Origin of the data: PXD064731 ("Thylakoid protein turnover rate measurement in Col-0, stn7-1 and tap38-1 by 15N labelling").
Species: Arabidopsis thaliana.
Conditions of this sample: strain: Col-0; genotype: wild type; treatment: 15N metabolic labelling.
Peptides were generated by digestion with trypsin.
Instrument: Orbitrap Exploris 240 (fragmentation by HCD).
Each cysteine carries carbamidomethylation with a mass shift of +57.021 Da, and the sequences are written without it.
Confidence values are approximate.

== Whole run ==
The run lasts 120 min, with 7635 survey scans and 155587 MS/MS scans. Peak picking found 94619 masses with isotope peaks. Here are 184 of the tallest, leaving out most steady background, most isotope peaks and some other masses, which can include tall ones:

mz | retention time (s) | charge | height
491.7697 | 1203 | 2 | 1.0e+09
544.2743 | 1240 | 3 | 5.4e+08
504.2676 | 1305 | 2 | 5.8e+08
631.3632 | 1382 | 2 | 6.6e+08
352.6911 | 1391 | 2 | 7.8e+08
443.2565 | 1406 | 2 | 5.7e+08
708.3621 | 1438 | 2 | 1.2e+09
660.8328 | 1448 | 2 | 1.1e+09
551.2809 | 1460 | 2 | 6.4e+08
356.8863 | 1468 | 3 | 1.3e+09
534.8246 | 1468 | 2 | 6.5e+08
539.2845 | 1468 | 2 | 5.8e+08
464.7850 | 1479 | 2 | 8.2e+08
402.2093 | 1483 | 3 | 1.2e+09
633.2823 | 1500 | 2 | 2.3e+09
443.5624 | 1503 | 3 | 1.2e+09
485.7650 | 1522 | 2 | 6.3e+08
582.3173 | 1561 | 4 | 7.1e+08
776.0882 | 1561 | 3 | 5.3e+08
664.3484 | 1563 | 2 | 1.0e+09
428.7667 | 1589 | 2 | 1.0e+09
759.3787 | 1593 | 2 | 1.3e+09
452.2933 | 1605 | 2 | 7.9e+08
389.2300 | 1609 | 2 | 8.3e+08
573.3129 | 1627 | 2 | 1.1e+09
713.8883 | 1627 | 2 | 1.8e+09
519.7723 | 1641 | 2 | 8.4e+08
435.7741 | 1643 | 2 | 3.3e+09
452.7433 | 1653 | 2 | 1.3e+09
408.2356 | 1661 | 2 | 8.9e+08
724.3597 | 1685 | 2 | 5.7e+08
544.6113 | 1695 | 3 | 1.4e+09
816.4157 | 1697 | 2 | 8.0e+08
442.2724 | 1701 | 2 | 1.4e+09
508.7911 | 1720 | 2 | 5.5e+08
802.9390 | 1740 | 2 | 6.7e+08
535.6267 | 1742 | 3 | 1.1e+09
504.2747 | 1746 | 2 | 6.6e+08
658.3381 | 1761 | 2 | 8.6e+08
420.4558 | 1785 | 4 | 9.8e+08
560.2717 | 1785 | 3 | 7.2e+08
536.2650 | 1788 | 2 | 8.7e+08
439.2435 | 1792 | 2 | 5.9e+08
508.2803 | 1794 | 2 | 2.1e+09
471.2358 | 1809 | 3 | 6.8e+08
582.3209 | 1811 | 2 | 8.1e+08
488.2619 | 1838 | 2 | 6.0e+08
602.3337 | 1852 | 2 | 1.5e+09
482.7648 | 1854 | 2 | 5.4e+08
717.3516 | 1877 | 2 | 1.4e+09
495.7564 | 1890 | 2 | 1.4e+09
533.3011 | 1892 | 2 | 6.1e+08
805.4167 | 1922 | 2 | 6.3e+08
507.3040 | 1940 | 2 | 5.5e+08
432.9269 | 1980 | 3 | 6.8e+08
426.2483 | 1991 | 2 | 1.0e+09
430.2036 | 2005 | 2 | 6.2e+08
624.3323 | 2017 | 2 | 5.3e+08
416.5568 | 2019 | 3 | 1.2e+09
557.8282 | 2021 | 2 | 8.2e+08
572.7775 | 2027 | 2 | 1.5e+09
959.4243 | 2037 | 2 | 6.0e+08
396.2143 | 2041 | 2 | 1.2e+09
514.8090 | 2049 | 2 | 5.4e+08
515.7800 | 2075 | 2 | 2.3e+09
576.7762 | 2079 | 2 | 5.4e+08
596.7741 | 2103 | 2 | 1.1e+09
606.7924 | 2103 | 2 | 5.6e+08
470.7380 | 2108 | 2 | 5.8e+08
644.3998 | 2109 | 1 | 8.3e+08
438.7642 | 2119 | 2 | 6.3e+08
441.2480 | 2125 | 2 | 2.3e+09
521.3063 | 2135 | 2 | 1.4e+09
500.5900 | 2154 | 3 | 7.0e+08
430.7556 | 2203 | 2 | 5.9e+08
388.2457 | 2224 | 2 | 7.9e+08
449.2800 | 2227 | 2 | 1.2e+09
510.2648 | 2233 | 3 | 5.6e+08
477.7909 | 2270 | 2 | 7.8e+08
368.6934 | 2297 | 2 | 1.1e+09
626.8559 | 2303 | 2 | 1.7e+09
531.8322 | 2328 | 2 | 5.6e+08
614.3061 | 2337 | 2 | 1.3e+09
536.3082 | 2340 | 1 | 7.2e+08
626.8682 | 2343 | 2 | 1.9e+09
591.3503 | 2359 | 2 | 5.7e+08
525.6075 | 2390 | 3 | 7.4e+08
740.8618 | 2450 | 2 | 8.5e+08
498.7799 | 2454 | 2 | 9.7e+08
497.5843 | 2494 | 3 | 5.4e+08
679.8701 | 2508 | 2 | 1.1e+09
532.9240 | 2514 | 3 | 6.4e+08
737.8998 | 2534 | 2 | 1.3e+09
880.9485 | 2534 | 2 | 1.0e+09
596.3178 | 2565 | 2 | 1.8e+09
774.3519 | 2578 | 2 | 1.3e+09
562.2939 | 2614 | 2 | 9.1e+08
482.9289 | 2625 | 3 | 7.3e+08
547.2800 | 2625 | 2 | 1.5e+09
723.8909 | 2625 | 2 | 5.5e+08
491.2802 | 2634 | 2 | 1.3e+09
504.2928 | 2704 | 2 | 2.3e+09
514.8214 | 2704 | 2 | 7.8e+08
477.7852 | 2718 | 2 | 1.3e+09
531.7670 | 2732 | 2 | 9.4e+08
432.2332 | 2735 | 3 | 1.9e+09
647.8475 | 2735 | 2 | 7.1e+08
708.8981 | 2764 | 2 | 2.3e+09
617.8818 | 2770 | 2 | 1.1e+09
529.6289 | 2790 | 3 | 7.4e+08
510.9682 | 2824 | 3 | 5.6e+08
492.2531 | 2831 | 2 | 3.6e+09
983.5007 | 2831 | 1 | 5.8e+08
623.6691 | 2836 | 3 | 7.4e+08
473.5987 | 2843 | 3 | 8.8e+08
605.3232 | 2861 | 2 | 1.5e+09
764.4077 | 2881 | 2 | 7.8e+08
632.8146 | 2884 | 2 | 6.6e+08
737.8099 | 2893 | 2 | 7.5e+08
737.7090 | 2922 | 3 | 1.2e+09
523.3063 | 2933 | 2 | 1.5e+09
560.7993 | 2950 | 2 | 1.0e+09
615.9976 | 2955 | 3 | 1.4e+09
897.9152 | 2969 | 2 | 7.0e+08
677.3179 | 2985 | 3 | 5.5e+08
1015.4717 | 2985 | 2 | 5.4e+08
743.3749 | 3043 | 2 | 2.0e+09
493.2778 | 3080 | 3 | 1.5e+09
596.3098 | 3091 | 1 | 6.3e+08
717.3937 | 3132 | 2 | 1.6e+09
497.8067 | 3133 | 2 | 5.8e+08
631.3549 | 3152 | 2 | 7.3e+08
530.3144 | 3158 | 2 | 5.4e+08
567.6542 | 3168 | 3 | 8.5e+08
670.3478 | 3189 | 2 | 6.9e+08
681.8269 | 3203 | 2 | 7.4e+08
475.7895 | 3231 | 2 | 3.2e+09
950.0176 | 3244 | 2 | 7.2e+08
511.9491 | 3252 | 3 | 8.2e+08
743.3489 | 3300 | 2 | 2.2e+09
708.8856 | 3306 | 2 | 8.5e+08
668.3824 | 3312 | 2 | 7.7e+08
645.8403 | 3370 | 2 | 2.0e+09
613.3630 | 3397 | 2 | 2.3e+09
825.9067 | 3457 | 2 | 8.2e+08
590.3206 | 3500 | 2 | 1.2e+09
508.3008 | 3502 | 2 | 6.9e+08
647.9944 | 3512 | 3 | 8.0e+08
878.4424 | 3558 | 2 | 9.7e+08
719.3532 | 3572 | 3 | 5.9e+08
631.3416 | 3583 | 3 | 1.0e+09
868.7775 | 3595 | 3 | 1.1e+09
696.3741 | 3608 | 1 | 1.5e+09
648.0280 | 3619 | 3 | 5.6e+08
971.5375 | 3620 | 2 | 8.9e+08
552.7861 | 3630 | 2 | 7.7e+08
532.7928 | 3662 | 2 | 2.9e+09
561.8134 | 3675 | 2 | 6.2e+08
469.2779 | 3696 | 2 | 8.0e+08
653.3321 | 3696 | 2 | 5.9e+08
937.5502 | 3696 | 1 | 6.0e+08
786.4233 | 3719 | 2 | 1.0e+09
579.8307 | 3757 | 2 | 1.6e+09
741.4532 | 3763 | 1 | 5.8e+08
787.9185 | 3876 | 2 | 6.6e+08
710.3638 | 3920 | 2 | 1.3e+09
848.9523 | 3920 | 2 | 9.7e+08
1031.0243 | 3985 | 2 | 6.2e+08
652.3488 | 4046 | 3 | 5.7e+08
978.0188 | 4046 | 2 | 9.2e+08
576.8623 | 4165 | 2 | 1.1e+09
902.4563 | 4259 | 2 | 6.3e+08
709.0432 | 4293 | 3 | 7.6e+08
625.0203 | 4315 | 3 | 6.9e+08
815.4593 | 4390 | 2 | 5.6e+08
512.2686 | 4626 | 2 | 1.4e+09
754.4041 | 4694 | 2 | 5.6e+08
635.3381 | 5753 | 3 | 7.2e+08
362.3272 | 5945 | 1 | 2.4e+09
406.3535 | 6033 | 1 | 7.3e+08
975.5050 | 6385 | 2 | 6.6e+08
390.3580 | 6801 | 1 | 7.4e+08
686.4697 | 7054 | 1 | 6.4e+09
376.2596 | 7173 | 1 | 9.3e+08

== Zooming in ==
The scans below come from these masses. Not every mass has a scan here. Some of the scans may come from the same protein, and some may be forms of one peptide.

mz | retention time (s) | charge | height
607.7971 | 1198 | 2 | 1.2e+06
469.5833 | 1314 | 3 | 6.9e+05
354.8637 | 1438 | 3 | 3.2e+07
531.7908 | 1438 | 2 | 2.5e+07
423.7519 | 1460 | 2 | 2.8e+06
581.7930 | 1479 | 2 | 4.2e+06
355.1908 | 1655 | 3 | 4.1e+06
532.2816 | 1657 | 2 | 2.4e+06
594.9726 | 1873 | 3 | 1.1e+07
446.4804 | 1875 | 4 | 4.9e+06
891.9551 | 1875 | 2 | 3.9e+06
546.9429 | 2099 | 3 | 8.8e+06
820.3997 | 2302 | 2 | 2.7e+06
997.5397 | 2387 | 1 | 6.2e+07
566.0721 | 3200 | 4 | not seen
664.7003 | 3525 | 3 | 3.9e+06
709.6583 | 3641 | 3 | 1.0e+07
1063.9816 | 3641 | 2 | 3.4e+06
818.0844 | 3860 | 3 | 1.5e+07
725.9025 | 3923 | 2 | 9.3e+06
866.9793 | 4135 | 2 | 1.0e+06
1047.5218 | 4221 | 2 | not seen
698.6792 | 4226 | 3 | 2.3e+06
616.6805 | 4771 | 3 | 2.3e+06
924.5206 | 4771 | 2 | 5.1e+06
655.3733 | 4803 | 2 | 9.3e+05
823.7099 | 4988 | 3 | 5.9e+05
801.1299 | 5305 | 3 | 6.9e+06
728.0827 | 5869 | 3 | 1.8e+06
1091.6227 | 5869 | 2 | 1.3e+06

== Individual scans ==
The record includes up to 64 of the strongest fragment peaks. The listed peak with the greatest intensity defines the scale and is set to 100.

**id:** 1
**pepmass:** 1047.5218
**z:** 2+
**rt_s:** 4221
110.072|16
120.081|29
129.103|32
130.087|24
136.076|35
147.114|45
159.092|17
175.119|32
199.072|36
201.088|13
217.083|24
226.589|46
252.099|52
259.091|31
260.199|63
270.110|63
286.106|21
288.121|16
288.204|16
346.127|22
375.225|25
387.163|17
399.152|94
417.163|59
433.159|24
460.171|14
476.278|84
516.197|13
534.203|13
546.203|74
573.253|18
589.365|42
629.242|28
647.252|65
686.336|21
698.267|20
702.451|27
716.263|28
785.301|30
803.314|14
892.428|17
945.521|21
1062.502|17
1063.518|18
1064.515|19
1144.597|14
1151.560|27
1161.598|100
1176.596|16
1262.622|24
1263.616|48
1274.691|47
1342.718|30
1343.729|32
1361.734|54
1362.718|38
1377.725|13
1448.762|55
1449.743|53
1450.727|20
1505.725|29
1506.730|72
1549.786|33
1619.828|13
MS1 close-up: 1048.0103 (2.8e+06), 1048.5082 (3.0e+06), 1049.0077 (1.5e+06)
Proposed peptides:
- EFAGAIGWSLTDNEVSELR (probable, 90%)
Matched peaks: y1 (175.119) | y2 (288.204) | y9 (1062.502) | y11 (1262.622) | y13 (1505.725) | b4-18 (387.163) | imm. F (120.081) | imm. W (159.092)

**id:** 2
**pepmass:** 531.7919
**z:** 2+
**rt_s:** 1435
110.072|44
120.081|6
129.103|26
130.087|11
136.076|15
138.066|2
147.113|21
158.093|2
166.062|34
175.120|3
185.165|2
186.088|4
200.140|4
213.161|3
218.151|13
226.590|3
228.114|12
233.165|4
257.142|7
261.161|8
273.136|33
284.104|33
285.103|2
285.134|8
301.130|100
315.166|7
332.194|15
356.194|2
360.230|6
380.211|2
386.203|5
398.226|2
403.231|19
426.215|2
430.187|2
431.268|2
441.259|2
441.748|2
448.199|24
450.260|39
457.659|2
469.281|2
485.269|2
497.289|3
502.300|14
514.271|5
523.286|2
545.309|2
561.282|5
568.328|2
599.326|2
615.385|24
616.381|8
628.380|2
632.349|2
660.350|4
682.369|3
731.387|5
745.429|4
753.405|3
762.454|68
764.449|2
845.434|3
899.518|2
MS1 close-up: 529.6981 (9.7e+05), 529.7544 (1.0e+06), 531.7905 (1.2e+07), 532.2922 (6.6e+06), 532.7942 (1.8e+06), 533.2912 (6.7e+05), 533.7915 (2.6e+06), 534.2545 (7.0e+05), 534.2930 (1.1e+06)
Proposed peptides:
- YHFLVANAK (secure, 99%)
Matched peaks: y1 (147.113) | y2 (218.151) | y3 (332.194) | y4 (403.231) | y5 (502.300) | y6 (615.385) | y7 (762.454) | y8 (899.518) | y8^2+ (450.260) | b2 (301.130) | b3 (448.199) | b4 (561.282) | b5 (660.350) | b6 (731.387) | b7 (845.434) | y1-18 (129.103) | y1-17 (130.087) | y2-18 (200.140) | y3-17 (315.166) | y4-17 (386.203) | y5-17 (485.269) | y7-17 (745.429) | y8-17^2+ (441.748) | b3-18 (430.187) | a2 (273.136) | int(AN-28) (158.093) | int(LV-28) (185.165) | int(AN) (186.088) | int(LV) (213.161) | int(FL-28) (233.165) | int(HF-28) (257.142) | int(FL) (261.161) | int(HF) (285.134) | int(VANA) (356.194) | int(FLV) (360.230) | int(FLVA) (431.268) | int(HFLV) (497.289) | imm. H (110.072) | imm. F (120.081) | imm. Y (136.076)

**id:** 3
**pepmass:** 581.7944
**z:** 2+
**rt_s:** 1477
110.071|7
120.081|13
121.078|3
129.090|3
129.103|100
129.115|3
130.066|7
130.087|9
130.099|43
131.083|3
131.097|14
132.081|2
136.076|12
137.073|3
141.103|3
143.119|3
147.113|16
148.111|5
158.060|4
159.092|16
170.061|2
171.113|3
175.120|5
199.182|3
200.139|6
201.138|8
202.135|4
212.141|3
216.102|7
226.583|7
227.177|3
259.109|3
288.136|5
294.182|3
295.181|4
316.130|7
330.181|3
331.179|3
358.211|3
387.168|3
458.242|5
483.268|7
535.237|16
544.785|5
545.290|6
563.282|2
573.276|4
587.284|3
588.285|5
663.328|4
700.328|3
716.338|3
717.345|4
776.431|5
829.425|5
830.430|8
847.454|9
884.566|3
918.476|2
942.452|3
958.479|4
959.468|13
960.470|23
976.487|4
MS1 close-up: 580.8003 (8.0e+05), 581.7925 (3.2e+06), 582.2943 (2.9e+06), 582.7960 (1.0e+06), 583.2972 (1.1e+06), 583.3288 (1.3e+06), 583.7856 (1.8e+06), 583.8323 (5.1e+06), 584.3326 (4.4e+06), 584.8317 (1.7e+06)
Proposed peptides:
- WEALKPCMK (secure, 99%)
Matched peaks: y1 (147.113) | y4 (535.237) | y5 (663.328) | y7 (847.454) | y8 (976.487) | b2 (316.130) | b3 (387.168) | y1-18 (129.103) | y1-17 (130.087) | y7-17 (830.430) | y8-18 (958.479) | y8-17 (959.468) | a2 (288.136) | p-17^2+ (573.276) | imm. W (159.092)

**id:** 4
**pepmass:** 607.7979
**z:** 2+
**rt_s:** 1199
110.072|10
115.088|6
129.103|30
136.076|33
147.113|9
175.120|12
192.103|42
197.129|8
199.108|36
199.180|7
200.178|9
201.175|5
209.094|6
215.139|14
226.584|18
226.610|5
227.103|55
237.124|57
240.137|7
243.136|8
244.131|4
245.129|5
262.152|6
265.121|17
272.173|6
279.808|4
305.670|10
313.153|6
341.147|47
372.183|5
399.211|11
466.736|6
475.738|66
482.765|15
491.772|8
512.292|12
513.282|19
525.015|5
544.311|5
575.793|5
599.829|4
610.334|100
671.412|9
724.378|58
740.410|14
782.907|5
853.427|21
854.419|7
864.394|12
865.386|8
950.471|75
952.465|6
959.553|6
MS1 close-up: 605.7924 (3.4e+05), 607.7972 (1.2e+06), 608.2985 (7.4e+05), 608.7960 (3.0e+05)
Proposed peptides:
- YTPENPPSGPR (secure, 99%)
Matched peaks: y1 (175.120) | y2 (272.173) | y5 (513.282) | y6 (610.334) | y6^2+ (305.670) | y7 (724.378) | y8 (853.427) | y9 (950.471) | y9^2+ (475.738) | b2 (265.121) | y9-18^2+ (466.736) | a2 (237.124) | int(TP) (199.108) | int(PE-18) (209.094) | int(PE) (227.103) | int(PEN) (341.147) | imm. Y (136.076)

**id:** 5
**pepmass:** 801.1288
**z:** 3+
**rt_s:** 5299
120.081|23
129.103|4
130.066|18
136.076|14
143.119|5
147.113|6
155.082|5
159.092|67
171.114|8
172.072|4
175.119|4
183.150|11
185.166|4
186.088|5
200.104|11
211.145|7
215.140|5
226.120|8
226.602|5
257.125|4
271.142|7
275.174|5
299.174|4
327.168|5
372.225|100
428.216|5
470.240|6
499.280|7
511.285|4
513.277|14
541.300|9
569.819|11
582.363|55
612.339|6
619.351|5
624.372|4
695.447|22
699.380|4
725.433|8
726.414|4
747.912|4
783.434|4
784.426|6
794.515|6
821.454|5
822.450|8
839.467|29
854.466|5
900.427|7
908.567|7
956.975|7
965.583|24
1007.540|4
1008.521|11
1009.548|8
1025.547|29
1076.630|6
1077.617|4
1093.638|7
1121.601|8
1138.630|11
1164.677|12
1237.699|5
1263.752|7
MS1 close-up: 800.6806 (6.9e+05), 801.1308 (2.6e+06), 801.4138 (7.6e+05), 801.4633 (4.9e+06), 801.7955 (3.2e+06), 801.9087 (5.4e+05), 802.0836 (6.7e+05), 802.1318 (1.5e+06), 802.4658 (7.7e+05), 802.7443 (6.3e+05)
Proposed peptides:
- TPTQIALNWLVAQGNVIPIPGAK (secure, 98%)
Matched peaks: y1 (147.113) | y3 (275.174) | y4 (372.225) | y6 (582.363) | y7 (695.447) | y8 (794.515) | y9 (908.567) | y10 (965.583) | y11 (1093.638) | y12 (1164.677) | y13 (1263.752) | b4 (428.216) | b5 (541.300) | b6 (612.339) | b8 (839.467) | b9 (1025.547) | b10 (1138.630) | b11 (1237.699) | y1-18 (129.103) | b8-18 (821.454) | b9-18 (1007.540) | b9-17 (1008.521) | b10-17 (1121.601) | a2 (171.114) | int(PG) (155.082) | int(GN) (172.072) | int(IP-28) (183.150) | int(QG) (186.088) | int(AQ) (200.104) | int(IP) (211.145) | int(PGA) (226.120) | int(AQG) (257.125) | int(GNV) (271.142) | int(ALN) (299.174) | int(PTQ) (327.168) | int(PTQIAL) (624.372) | imm. W (159.092)

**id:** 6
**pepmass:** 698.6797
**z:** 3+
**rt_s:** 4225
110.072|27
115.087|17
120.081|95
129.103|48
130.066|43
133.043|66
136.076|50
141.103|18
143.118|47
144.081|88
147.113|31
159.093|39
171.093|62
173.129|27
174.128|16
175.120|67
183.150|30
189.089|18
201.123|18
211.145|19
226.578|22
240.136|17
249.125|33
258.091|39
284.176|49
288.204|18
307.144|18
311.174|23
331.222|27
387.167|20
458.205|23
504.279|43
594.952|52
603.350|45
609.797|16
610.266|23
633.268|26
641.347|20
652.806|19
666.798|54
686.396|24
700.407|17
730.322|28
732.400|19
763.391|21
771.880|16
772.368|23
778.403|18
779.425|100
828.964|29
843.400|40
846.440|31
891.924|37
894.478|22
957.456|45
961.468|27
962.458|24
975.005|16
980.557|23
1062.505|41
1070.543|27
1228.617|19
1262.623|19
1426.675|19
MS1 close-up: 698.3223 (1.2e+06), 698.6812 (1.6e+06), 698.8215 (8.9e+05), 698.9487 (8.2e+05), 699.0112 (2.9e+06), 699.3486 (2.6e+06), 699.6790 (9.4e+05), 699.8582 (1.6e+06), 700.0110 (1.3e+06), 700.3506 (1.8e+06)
Same neutral mass as scan 1, in a different charge state and at about the same time. Shared peaks include scan 1's y1, y2, y9 and y11.
Proposed peptides:
- EFAGAIGWSLTDNEVSELR (secure, 99%)
Matched peaks: y1 (175.120) | y2 (288.204) | y4 (504.279) | y5 (603.350) | y6 (732.400) | y7 (846.440) | y8 (961.468) | y9 (1062.505) | y11 (1262.623) | b4-18 (387.167) | b5-18 (458.205) | a2 (249.125) | imm. F (120.081) | imm. W (159.093)

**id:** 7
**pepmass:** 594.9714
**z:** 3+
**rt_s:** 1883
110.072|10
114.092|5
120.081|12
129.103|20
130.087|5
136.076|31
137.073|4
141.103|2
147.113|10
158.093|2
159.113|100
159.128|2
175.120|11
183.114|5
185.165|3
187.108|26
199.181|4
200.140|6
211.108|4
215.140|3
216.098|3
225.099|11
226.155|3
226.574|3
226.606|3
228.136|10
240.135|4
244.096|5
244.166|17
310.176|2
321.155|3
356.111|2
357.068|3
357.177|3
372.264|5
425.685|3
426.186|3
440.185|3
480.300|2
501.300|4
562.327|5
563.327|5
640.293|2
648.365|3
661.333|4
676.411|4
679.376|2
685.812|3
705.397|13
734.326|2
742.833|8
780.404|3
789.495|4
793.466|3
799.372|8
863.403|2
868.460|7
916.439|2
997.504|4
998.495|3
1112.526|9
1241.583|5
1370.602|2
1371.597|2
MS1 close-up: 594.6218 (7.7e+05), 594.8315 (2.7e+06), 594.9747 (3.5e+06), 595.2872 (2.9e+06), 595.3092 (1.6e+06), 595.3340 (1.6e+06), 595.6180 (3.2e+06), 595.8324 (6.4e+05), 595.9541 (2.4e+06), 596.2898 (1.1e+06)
Proposed peptides:
- SHLENCHLLAAINYK (probable, 90%)
Matched peaks: y1 (147.113) | y2 (310.176) | y6 (679.376) | b2 (225.099) | y1-18 (129.103) | y1-17 (130.087) | imm. H (110.072) | imm. Y (136.076)
Probable co-eluting peptide: SVLNEEDEYGFEKPK, 3+, precursor 595.28. Ions: b2 (187.108) | y2 (244.166) | y3 (372.264) | y4 (501.300) | y6 (705.397) | y7 (868.460) | y8 (997.504) | y9 (1112.526) | y11 (1370.602)

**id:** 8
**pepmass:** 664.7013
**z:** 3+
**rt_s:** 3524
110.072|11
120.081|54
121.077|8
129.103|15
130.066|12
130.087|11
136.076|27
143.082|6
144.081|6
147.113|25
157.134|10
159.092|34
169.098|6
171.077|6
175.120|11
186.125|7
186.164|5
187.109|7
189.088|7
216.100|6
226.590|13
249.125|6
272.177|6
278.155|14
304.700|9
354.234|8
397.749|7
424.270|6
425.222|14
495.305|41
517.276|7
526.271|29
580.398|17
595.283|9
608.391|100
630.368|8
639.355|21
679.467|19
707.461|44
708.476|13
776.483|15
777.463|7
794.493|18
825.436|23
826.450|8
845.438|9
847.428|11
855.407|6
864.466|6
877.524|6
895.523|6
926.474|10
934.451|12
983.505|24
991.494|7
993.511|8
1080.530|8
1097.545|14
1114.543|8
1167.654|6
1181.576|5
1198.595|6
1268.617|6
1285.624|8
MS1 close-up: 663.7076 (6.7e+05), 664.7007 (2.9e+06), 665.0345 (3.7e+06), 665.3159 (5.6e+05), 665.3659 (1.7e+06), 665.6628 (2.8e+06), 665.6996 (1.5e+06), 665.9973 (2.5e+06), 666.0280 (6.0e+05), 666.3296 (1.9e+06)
Proposed peptides:
- RPAVALVSTNGTWITFMK (secure, 99%)
Matched peaks: y1 (147.113) | y2 (278.155) | y3 (425.222) | y4 (526.271) | y5 (639.355) | y6 (825.436) | y7 (926.474) | y8 (983.505) | y9 (1097.545) | y10 (1198.595) | y11 (1285.624) | b4 (424.270) | b5 (495.305) | b6 (608.391) | b6^2+ (304.700) | b7 (707.461) | b7^2+ (354.234) | b8 (794.493) | b8^2+ (397.749) | b9 (895.523) | b12 (1167.654) | y1-18 (129.103) | y1-17 (130.087) | y9-17 (1080.530) | y10-17 (1181.576) | y11-17 (1268.617) | b8-18 (776.483) | b8-17 (777.463) | b9-18 (877.524) | a6 (580.398) | a7 (679.467) | int(PA) (169.098) | int(ST-18) (171.077) | int(VS) (187.109) | int(ST) (189.088) | int(TN) (216.100) | int(TF) (249.125) | imm. F (120.081) | imm. W (159.092)

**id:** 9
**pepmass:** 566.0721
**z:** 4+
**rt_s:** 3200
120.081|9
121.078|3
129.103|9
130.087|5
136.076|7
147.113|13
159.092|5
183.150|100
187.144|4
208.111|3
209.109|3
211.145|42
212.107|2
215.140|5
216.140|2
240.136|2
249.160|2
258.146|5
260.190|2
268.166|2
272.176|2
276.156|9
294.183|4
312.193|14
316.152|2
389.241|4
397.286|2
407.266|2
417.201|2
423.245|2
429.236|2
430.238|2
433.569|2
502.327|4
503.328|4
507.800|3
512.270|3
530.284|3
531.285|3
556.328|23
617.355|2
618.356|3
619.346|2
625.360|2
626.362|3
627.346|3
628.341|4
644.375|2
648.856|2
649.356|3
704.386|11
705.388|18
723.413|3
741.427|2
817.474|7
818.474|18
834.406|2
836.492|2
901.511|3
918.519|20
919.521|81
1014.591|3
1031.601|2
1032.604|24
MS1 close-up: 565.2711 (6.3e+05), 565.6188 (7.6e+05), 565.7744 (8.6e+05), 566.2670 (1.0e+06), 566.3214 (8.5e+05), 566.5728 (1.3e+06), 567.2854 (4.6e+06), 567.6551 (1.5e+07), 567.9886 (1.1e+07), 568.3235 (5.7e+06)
Proposed peptides:
- LRRPAVALVSTNGTWITFMK (uncertain, 60%)
- TLDSIPIDVFLDIFSRLPAK picked at isotope +1 (outside chance, 15%)
Another sequence also explains some of the peaks.
Matched peaks for the first candidate: y1 (147.113) | y1-18 (129.103) | y1-17 (130.087) | imm. F (120.081) | imm. W (159.092)

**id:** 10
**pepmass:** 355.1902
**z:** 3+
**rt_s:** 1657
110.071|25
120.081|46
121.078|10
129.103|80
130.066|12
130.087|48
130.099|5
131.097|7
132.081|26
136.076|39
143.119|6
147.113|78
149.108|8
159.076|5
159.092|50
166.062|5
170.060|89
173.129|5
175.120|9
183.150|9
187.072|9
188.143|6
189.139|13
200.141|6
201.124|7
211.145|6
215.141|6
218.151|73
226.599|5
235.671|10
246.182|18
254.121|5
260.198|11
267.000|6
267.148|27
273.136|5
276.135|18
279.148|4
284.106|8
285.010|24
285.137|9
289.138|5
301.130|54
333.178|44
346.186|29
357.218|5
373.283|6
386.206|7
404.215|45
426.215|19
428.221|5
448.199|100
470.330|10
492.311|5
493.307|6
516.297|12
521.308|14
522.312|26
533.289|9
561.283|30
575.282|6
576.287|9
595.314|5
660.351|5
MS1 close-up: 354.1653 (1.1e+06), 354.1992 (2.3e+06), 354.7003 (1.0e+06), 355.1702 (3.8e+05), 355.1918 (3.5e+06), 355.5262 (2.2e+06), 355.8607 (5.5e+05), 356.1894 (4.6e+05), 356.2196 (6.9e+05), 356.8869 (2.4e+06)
Compared with scan 2, this peptide measures about 0.98 Da heavier. Recurring here: that scan's b2, b3, b4, b5, y1 and y2. Shifted by that mass: scan 2's y3 to 333.178, y4 to 404.215.
Proposed peptides:
- YHFLVAN(deam)AK (secure, 99%)
Matched peaks: y1 (147.113) | y2 (218.151) | y3 (333.178) | y4 (404.215) | b2 (301.130) | b3 (448.199) | b4 (561.283) | b5 (660.351) | y1-18 (129.103) | y1-17 (130.087) | y2-18 (200.141) | y2-17 (201.124) | y4-18 (386.206) | a2 (273.136) | a4 (533.289) | int(AN(deam)-28) (159.076) | int(AN(deam)) (187.072) | int(HF) (285.137) | imm. H (110.071) | imm. F (120.081) | imm. Y (136.076)

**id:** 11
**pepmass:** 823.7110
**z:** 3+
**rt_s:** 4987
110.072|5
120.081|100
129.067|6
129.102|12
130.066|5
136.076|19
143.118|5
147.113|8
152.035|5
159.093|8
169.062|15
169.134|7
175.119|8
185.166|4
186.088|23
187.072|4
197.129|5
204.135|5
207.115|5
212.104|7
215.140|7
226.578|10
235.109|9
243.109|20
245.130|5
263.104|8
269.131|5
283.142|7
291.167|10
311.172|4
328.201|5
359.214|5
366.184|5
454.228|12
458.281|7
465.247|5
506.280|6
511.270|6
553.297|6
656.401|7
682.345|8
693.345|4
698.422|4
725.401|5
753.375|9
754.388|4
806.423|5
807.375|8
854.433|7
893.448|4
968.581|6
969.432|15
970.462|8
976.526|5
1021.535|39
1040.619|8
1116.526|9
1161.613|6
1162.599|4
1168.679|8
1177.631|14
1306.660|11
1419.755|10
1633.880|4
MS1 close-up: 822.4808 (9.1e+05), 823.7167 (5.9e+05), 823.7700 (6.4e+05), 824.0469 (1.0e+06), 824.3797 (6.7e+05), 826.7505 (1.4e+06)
Proposed peptides:
- GAFDTSLDNGIDFFDTAEVYGSK (probable, 90%)
Matched peaks: y1 (147.113) | y3 (291.167) | y4 (454.228) | y5 (553.297) | y6 (682.345) | y7 (753.375) | y8 (854.433) | y10 (1116.526) | b2 (129.067) | y1-18 (129.102) | imm. F (120.081) | imm. Y (136.076)

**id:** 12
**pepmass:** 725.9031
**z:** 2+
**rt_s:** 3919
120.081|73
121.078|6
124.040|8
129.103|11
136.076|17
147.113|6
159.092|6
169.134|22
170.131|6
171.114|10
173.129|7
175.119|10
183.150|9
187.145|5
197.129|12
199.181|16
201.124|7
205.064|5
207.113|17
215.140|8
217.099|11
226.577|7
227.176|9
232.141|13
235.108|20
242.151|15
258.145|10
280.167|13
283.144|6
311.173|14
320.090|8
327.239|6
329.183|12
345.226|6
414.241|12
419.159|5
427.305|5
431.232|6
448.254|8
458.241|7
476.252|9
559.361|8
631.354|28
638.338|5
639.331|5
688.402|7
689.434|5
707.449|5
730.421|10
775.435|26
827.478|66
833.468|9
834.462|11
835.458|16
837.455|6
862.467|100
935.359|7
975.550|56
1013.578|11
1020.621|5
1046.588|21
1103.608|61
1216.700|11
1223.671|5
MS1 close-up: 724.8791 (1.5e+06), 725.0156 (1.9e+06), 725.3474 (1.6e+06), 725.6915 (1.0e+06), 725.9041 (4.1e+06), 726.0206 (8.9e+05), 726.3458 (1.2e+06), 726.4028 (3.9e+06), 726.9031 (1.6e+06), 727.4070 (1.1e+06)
Proposed peptides:
- FSLGAISSETLLGR (secure, 99%)
Matched peaks: y1 (175.119) | y2 (232.141) | y3 (345.226) | y5 (559.361) | y6 (688.402) | y7 (775.435) | y8 (862.467) | y9 (975.550) | y10 (1046.588) | y11 (1103.608) | y12 (1216.700) | b2 (235.108) | b5 (476.252) | b2-18 (217.099) | b5-18 (458.241) | a2 (207.113) | a5 (448.254) | int(LG) (171.114) | int(SL-28) (173.129) | int(TL-28) (187.145) | int(TL-18) (197.129) | int(LL-28) (199.181) | int(SL) (201.124) | int(TL) (215.140) | int(LL) (227.176) | int(LGA) (242.151) | int(SLG) (258.145) | int(SLGA) (329.183) | imm. F (120.081)

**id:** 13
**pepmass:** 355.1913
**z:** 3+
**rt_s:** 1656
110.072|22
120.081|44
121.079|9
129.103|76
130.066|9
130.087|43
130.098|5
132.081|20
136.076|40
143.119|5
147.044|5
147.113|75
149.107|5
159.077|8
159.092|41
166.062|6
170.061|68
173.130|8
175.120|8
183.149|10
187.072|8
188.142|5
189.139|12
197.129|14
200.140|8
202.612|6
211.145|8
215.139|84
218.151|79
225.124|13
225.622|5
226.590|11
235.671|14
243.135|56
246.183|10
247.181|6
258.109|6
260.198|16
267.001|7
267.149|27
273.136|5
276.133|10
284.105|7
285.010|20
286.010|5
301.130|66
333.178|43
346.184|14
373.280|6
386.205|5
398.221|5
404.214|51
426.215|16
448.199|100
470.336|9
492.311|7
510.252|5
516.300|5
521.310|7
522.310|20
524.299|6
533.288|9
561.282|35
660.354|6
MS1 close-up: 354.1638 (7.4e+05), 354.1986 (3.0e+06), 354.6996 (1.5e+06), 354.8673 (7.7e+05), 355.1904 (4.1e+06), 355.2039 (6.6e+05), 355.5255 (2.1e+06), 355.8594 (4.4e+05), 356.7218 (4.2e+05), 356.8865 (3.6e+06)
Same precursor as scan 10 and at about the same time. Shared peaks include that scan's b2, b3, b4, b5, y1, y2, y3 and y4.
Proposed peptides:
- YHFLVAN(deam)AK (secure, 99%)
Matched peaks: y1 (147.113) | y2 (218.151) | y3 (333.178) | y4 (404.214) | y4^2+ (202.612) | b2 (301.130) | b3 (448.199) | b4 (561.282) | b5 (660.354) | y1-18 (129.103) | y1-17 (130.087) | y2-18 (200.140) | y4-18 (386.205) | a2 (273.136) | a4 (533.288) | int(AN(deam)-28) (159.077) | int(AN(deam)) (187.072) | int(AN(deam)A) (258.109) | int(HFL) (398.221) | imm. H (110.072) | imm. F (120.081) | imm. Y (136.076)

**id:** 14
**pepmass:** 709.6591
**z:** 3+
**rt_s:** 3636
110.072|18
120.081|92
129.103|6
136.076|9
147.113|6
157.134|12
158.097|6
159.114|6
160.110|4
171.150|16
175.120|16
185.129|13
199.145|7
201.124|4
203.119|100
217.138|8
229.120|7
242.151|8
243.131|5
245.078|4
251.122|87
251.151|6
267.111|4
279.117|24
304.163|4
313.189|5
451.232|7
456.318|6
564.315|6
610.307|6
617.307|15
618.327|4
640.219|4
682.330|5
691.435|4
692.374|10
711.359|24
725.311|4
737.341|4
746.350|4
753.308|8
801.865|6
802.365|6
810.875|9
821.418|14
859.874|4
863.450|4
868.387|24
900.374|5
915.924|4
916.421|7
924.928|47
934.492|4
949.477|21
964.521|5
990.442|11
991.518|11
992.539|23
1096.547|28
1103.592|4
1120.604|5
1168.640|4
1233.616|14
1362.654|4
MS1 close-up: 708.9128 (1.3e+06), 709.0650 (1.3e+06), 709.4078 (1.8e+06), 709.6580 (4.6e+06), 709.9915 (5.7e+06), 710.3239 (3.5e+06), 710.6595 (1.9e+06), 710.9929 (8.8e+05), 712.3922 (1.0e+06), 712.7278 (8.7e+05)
Proposed peptides:
- FMLDEEEHFQEQLFER (secure, 99%)
Matched peaks: y1 (175.120) | y2 (304.163) | y3 (451.232) | y4 (564.315) | y5 (692.374) | y6 (821.418) | y7 (949.477) | y8 (1096.547) | y9 (1233.616) | y9^2+ (617.307) | y10 (1362.654) | y11^2+ (746.350) | y12^2+ (810.875) | y13^2+ (868.387) | y14^2+ (924.928) | y15^2+ (990.442) | b2 (279.117) | y11-18^2+ (737.341) | y12-18^2+ (801.865) | y12-17^2+ (802.365) | y13-17^2+ (859.874) | y14-18^2+ (915.924) | y14-17^2+ (916.421) | a2 (251.122) | int(LD-28) (201.124) | int(LD) (229.120) | int(QL) (242.151) | int(DE) (245.078) | int(EH) (267.111) | imm. H (110.072) | imm. F (120.081)

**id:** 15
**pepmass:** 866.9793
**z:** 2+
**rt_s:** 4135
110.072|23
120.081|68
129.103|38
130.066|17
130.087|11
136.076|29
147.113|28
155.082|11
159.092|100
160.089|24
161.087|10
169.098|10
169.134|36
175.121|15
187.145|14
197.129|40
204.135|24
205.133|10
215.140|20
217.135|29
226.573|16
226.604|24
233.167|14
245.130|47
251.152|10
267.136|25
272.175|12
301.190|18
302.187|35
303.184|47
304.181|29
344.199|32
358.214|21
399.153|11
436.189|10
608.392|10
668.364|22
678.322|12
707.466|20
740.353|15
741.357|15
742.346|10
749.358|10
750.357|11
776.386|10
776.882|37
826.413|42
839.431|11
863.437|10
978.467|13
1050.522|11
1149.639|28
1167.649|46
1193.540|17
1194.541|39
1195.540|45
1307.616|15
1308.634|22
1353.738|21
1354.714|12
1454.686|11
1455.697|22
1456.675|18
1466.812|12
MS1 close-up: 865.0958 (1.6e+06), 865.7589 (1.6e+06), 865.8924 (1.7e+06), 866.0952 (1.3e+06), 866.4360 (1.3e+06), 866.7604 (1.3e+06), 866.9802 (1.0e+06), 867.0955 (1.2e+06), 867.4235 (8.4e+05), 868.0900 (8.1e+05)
Relative to scan 8, this peptide measures about 259.14 Da lighter. Shared peaks include scan 8's b6, b7 and b12. Shifted by that mass: that scan's y4 to 267.136 (y2 here).
Proposed peptides:
- RPAVALVSTNGTWITF (favoured, 65%)
Matched peaks: y2 (267.136) | b6 (608.392) | b7 (707.466) | b12 (1167.649) | b13 (1353.738) | b14 (1466.812) | b12-18 (1149.639) | b13-18^2+ (668.364) | imm. F (120.081) | imm. W (159.092)

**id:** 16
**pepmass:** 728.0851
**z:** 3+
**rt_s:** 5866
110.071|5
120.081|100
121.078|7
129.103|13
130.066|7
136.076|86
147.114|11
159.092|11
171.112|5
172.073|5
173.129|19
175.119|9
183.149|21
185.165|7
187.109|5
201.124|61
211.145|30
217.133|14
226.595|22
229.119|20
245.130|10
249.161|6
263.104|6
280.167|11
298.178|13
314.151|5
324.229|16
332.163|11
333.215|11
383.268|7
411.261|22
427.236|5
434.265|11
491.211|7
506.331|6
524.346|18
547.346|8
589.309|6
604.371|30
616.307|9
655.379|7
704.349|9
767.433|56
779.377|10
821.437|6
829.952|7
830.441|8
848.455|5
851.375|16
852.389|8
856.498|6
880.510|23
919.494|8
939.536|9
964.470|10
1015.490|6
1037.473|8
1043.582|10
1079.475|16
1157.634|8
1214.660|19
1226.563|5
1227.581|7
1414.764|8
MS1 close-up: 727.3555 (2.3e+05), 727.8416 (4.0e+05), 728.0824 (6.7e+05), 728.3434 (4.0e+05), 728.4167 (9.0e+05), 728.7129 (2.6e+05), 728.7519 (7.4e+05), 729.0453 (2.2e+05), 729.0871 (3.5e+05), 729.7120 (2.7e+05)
Proposed peptides:
- LSPLLPFSLGNYLYGLTSVK (secure, 99%)
Matched peaks: y1 (147.114) | y3 (333.215) | y4 (434.265) | y5 (547.346) | y6 (604.371) | y7 (767.433) | y8 (880.510) | y9 (1043.582) | y10 (1157.634) | y11 (1214.660) | y13 (1414.764) | y15^2+ (829.952) | b2 (201.124) | b3 (298.178) | b4 (411.261) | b5 (524.346) | y1-18 (129.103) | y15-17^2+ (821.437) | b3-18 (280.167) | b5-18 (506.331) | a2 (173.129) | a4 (383.268) | int(LG) (171.112) | int(GN) (172.073) | int(PL-28) (183.149) | int(SV) (187.109) | int(PL) (211.145) | int(PF-28) (217.133) | int(PF) (245.130) | int(PFS-18) (314.151) | int(PLL) (324.229) | int(PFS) (332.163) | imm. F (120.081) | imm. Y (136.076)

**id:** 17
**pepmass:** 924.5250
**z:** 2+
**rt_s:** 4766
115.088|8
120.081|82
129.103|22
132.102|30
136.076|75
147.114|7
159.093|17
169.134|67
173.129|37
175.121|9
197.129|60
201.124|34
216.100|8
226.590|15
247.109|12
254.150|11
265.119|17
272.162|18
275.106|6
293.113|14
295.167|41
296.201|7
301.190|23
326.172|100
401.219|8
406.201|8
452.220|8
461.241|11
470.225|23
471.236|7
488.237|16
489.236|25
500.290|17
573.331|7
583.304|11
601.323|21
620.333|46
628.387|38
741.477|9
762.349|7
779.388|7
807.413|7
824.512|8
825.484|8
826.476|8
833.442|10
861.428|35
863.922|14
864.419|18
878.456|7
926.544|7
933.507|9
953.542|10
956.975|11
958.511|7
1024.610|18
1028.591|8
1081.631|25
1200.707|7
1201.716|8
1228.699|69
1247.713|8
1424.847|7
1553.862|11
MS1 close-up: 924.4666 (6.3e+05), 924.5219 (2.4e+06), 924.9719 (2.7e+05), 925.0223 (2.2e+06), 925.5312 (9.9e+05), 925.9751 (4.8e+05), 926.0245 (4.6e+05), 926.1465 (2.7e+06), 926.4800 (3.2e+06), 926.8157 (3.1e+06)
Proposed peptides:
- SLASEIKPVVGFPVEYL (probable, 90%)
Matched peaks: y1 (132.102) | y2 (295.167) | y5 (620.333) | y11 (1247.713) | b2 (201.124) | b3 (272.162) | b5 (488.237) | b6 (601.323) | b8 (826.476) | b10 (1024.610) | b11 (1081.631) | b12 (1228.699) | b15 (1553.862) | y3-18 (406.201) | b3-18 (254.150) | b5-18 (470.225) | a2 (173.129) | a6 (573.331) | a12 (1200.707) | int(PV-28) (169.134) | int(PV) (197.129) | int(EY-28) (265.119) | int(EY-18) (275.106) | int(EY) (293.113) | int(PVV) (296.201) | int(PVE) (326.172) | int(VGFP) (401.219) | int(PVEY) (489.236) | int(PVVGF) (500.290) | imm. F (120.081) | imm. Y (136.076) | a12 M+1 (1201.716)

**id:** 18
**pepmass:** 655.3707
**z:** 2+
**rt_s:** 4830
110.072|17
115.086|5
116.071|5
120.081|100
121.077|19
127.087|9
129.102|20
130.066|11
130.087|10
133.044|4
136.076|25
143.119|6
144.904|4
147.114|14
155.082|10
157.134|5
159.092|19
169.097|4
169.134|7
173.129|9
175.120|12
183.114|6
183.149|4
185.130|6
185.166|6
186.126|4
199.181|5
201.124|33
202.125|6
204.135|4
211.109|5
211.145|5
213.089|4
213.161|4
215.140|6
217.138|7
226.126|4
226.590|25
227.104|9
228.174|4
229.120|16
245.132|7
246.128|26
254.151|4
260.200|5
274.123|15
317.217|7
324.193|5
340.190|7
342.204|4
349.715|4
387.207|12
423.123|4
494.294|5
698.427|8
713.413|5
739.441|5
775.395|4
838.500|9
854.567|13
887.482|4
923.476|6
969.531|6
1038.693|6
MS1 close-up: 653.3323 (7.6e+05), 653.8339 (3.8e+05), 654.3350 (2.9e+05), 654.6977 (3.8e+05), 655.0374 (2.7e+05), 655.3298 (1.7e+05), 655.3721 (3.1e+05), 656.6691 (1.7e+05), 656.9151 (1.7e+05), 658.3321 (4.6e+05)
Proposed peptides:
- EVIMVLMAYIK (secure, 99%)
Matched peaks: y1 (147.114) | y2 (260.200) | y4 (494.294) | b2 (229.120) | b3 (342.204) | b8 (887.482) | y1-18 (129.102) | y1-17 (130.087) | b2-18 (211.109) | b3-18 (324.193) | a2 (201.124) | imm. Y (136.076)

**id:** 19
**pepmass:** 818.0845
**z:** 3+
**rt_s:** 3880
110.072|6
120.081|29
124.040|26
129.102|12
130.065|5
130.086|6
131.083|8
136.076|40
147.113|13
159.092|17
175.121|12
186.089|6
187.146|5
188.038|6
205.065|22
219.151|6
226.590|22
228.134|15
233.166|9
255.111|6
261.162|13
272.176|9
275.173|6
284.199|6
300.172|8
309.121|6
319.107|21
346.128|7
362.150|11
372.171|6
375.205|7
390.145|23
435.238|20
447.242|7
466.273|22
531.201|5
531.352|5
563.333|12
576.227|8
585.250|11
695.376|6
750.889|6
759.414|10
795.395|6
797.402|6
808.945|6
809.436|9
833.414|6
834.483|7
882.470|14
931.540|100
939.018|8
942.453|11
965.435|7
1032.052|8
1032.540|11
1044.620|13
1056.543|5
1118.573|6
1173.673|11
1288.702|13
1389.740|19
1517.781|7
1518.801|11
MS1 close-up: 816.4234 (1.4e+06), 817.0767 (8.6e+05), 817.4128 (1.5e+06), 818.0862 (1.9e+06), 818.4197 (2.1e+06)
Proposed peptides:
- GM(ox)NAWLFVQTDEIPSAIKPYR (secure, 99%)
Matched peaks: y1 (175.121) | y3 (435.238) | y4 (563.333) | y7 (834.483) | y8 (931.540) | y8^2+ (466.273) | y9 (1044.620) | y10 (1173.673) | y11 (1288.702) | y12 (1389.740) | y12^2+ (695.376) | y13 (1517.781) | y13^2+ (759.414) | y14^2+ (808.945) | y15^2+ (882.470) | y16^2+ (939.018) | y17^2+ (1032.052) | b2 (205.065) | b3 (319.107) | b4 (390.145) | b5 (576.227) | y13-17^2+ (750.889) | b3-64 (255.111) | a4 (362.150) | int(NA) (186.089) | int(VQ) (228.134) | int(LF-28) (233.166) | int(LF) (261.162) | int(WL-28) (272.176) | int(WL) (300.172) | int(TDE) (346.128) | int(NAW) (372.171) | int(FVQ) (375.205) | int(WLF) (447.242) | imm. F (120.081) | imm. Y (136.076) | imm. W (159.092)

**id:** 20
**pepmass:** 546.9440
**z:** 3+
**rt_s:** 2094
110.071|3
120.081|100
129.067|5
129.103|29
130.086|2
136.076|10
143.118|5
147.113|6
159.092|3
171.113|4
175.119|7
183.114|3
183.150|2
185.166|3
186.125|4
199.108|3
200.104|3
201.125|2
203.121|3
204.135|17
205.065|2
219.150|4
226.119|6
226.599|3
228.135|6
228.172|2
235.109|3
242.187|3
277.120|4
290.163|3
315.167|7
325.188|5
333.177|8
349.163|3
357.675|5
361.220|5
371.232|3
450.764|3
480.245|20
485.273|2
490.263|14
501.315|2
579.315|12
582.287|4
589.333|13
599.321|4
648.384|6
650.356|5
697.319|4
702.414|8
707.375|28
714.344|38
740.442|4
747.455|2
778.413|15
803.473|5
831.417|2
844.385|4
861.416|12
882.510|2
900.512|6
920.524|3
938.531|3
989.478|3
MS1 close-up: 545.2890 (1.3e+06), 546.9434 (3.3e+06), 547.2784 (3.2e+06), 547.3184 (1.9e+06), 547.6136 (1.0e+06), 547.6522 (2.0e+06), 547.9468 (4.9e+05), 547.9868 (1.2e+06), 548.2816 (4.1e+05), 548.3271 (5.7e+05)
Proposed peptides:
- KLENNDFAGAVFEGK (secure, 99%)
Matched peaks: y1 (147.113) | y2 (204.135) | y3 (333.177) | y4 (480.245) | y5 (579.315) | y5^2+ (290.163) | y6 (650.356) | y7 (707.375) | y8 (778.413) | b2 (242.187) | b3 (371.232) | b4 (485.273) | b5 (599.321) | b6 (714.344) | b6^2+ (357.675) | b7 (861.416) | b9 (989.478) | y1-18 (129.103) | y1-17 (130.086) | y2-18 (186.125) | y3-18 (315.167) | b5-17 (582.287) | b6-17 (697.319) | b6-17^2+ (349.163) | b7-17 (844.385) | int(AG) (129.067) | int(AV-28) (143.118) | int(AV) (171.113) | int(AGA) (200.104) | int(GAV) (228.135) | int(FE) (277.120) | imm. F (120.081)
Probable co-eluting peptide: KVPQVSTPTLVEVSR, 3+, precursor 547.32. Ions: y1 (175.119) | b2 (228.172) | y3 (361.220) | y4 (490.263) | y5 (589.333) | y6 (702.414) | y8 (900.512) | b9 (938.531)

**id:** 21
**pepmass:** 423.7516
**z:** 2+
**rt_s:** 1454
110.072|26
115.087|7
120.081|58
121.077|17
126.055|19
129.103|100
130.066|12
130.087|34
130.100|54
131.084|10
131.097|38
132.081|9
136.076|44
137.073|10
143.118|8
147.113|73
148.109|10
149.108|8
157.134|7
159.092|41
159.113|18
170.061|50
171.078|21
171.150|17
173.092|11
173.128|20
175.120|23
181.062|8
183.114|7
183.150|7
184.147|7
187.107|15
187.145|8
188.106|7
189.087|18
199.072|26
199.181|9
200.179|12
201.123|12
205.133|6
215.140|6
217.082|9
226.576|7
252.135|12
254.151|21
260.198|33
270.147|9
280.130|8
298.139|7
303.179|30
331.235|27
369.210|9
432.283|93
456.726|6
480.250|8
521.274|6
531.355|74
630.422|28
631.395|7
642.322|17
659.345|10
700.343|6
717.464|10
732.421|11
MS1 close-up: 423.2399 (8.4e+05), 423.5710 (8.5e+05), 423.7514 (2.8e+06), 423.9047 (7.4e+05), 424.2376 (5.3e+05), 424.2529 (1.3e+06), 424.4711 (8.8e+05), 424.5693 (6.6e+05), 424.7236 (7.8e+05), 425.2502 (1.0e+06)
Proposed peptides:
- ESVVTALK (secure, 99%)
Matched peaks: y1 (147.113) | y2 (260.198) | y3 (331.235) | y4 (432.283) | y5 (531.355) | y6 (630.422) | b2 (217.082) | y1-18 (129.103) | y1-17 (130.087) | b2-18 (199.072) | b3-18 (298.139) | a2 (189.087)

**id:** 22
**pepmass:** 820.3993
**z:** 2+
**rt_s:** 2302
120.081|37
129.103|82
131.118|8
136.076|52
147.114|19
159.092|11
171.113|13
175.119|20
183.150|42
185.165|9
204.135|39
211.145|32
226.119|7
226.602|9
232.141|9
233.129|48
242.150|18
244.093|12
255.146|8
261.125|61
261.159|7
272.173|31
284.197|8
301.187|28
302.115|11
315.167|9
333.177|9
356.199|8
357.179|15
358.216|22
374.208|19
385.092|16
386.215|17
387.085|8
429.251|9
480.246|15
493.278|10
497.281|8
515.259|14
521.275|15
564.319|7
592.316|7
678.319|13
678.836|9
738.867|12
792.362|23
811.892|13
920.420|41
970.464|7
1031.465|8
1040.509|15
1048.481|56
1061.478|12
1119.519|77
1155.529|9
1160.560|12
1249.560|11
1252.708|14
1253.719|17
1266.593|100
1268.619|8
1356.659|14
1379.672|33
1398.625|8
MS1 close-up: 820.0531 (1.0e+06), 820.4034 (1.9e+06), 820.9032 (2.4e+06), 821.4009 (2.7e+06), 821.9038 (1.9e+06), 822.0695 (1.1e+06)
Compared with scan 20, the neutral mass is about 0.97 Da heavier. Shared peaks include that scan's y1, y2, y3 and y4.
Proposed peptides:
- KLENN(deam)DFAGAVFEGK (favoured, 80%)
- KLEN(deam)NDFAGAVFEGK (outside chance, 5%)
Same sequence; the site is what is uncertain.
Matched peaks for the first candidate: y1 (147.114) | y2 (204.135) | y3 (333.177) | y4 (480.246) | y10 (1040.509) | y11 (1155.529) | y13 (1398.625) | b10 (1061.478) | b11 (1160.560) | y1-18 (129.103) | y3-18 (315.167) | p-17^2+ (811.892) | imm. F (120.081)

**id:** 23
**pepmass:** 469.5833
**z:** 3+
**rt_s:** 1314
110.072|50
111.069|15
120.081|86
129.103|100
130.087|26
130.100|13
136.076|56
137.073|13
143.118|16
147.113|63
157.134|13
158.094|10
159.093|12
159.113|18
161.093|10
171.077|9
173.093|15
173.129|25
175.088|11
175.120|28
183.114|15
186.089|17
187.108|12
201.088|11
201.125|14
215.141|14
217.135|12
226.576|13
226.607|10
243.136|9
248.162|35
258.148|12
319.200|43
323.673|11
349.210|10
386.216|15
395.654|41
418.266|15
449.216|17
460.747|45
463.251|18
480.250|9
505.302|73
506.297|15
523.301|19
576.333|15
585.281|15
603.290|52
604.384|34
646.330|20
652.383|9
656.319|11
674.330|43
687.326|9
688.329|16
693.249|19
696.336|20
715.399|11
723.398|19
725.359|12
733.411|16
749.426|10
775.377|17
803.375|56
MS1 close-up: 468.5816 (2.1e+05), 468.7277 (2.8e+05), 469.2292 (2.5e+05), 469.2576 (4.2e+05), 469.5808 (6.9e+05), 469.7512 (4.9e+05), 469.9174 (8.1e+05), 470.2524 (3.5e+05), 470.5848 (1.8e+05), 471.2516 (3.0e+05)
Proposed peptides:
- ERYPGAEVSVATK (secure, 99%)
Matched peaks: y1 (147.113) | y2 (248.162) | y3 (319.200) | y4 (418.266) | y5 (505.302) | y7 (733.411) | b3 (449.216) | b5 (603.290) | b6 (674.330) | b7 (803.375) | y1-18 (129.103) | y1-17 (130.087) | y4-17^2+ (201.125) | y7-18 (715.399) | b5-18 (585.281) | b6-18 (656.319) | a6 (646.330) | a7 (775.377) | int(SVA) (258.148) | imm. Y (136.076)

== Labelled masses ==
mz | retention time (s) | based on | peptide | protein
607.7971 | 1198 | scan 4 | YTPENPPSGPR | At1g06690
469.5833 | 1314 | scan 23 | ERYPGAEVSVATK | At1g06690
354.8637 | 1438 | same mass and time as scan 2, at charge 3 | YHFLVANAK | YCF54
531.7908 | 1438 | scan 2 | YHFLVANAK | YCF54
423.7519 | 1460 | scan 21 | ESVVTALK | At1g06690
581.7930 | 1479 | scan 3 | WEALKPCMK | RPL10
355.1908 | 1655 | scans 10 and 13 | YHFLVAN(deam)AK | YCF54
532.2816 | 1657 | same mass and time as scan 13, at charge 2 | YHFLVAN(deam)AK | YCF54
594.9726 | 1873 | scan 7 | SHLENCHLLAAINYK | RPL10
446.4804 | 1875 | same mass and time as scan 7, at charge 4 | SHLENCHLLAAINYK | RPL10
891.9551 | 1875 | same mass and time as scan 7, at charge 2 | SHLENCHLLAAINYK | RPL10
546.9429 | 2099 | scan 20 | KLENNDFAGAVFEGK | RPL10
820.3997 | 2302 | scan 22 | KLENN(deam)DFAGAVFEGK (site uncertain) | RPL10
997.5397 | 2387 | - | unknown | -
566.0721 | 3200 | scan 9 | LRRPAVALVSTNGTWITFMK (uncertain) | YCF54, if the peptide is right
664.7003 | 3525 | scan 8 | RPAVALVSTNGTWITFMK | YCF54
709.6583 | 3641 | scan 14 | FMLDEEEHFQEQLFER | YCF54
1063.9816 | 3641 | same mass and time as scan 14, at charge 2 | FMLDEEEHFQEQLFER | YCF54
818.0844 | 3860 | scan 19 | GM(ox)NAWLFVQTDEIPSAIKPYR | RPL10
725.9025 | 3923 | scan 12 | FSLGAISSETLLGR | At1g06690
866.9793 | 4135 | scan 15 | RPAVALVSTNGTWITF (uncertain) | YCF54, if the peptide is right
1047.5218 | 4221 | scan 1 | EFAGAIGWSLTDNEVSELR | At1g06690
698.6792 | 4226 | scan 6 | EFAGAIGWSLTDNEVSELR | At1g06690
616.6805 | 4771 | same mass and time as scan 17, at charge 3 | SLASEIKPVVGFPVEYL | At1g06690
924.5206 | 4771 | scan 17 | SLASEIKPVVGFPVEYL | At1g06690
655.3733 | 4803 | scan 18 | EVIMVLMAYIK | RPL10
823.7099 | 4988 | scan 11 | GAFDTSLDNGIDFFDTAEVYGSK | At1g06690
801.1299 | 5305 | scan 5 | TPTQIALNWLVAQGNVIPIPGAK | At1g06690
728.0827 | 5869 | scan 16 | LSPLLPFSLGNYLYGLTSVK | VTT domain-containing protein (A0A654EHA0)
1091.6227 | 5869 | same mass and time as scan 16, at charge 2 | LSPLLPFSLGNYLYGLTSVK | VTT domain-containing protein (A0A654EHA0)

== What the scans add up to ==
- Scans 1, 4, 5, 6, 11, 12, 17, 21 and 23: 8 peptides of Uncharacterized oxidoreductase At1g06690, chloroplastic (At1g06690, Q94A68). These scans cover residues 89-125, 132-144, 155-162, 274-284, 313-335 and 342-377 of its 377 residues.
- Scans 2, 8, 10, 13 and 14: 3 peptides of Protein YCF54, chloroplastic (YCF54, Q9LVM3). These scans cover residues 76-100 and 134-151 of its 211 residues. Scans 9 and 15 may belong here too.
- Scans 3, 7, 18, 19, 20 and 22: 5 peptides of Large ribosomal subunit protein uL10c (RPL10, Q9FY50). These scans cover residues 57-71, 108-137, 144-158 and 202-212 of its 220 residues.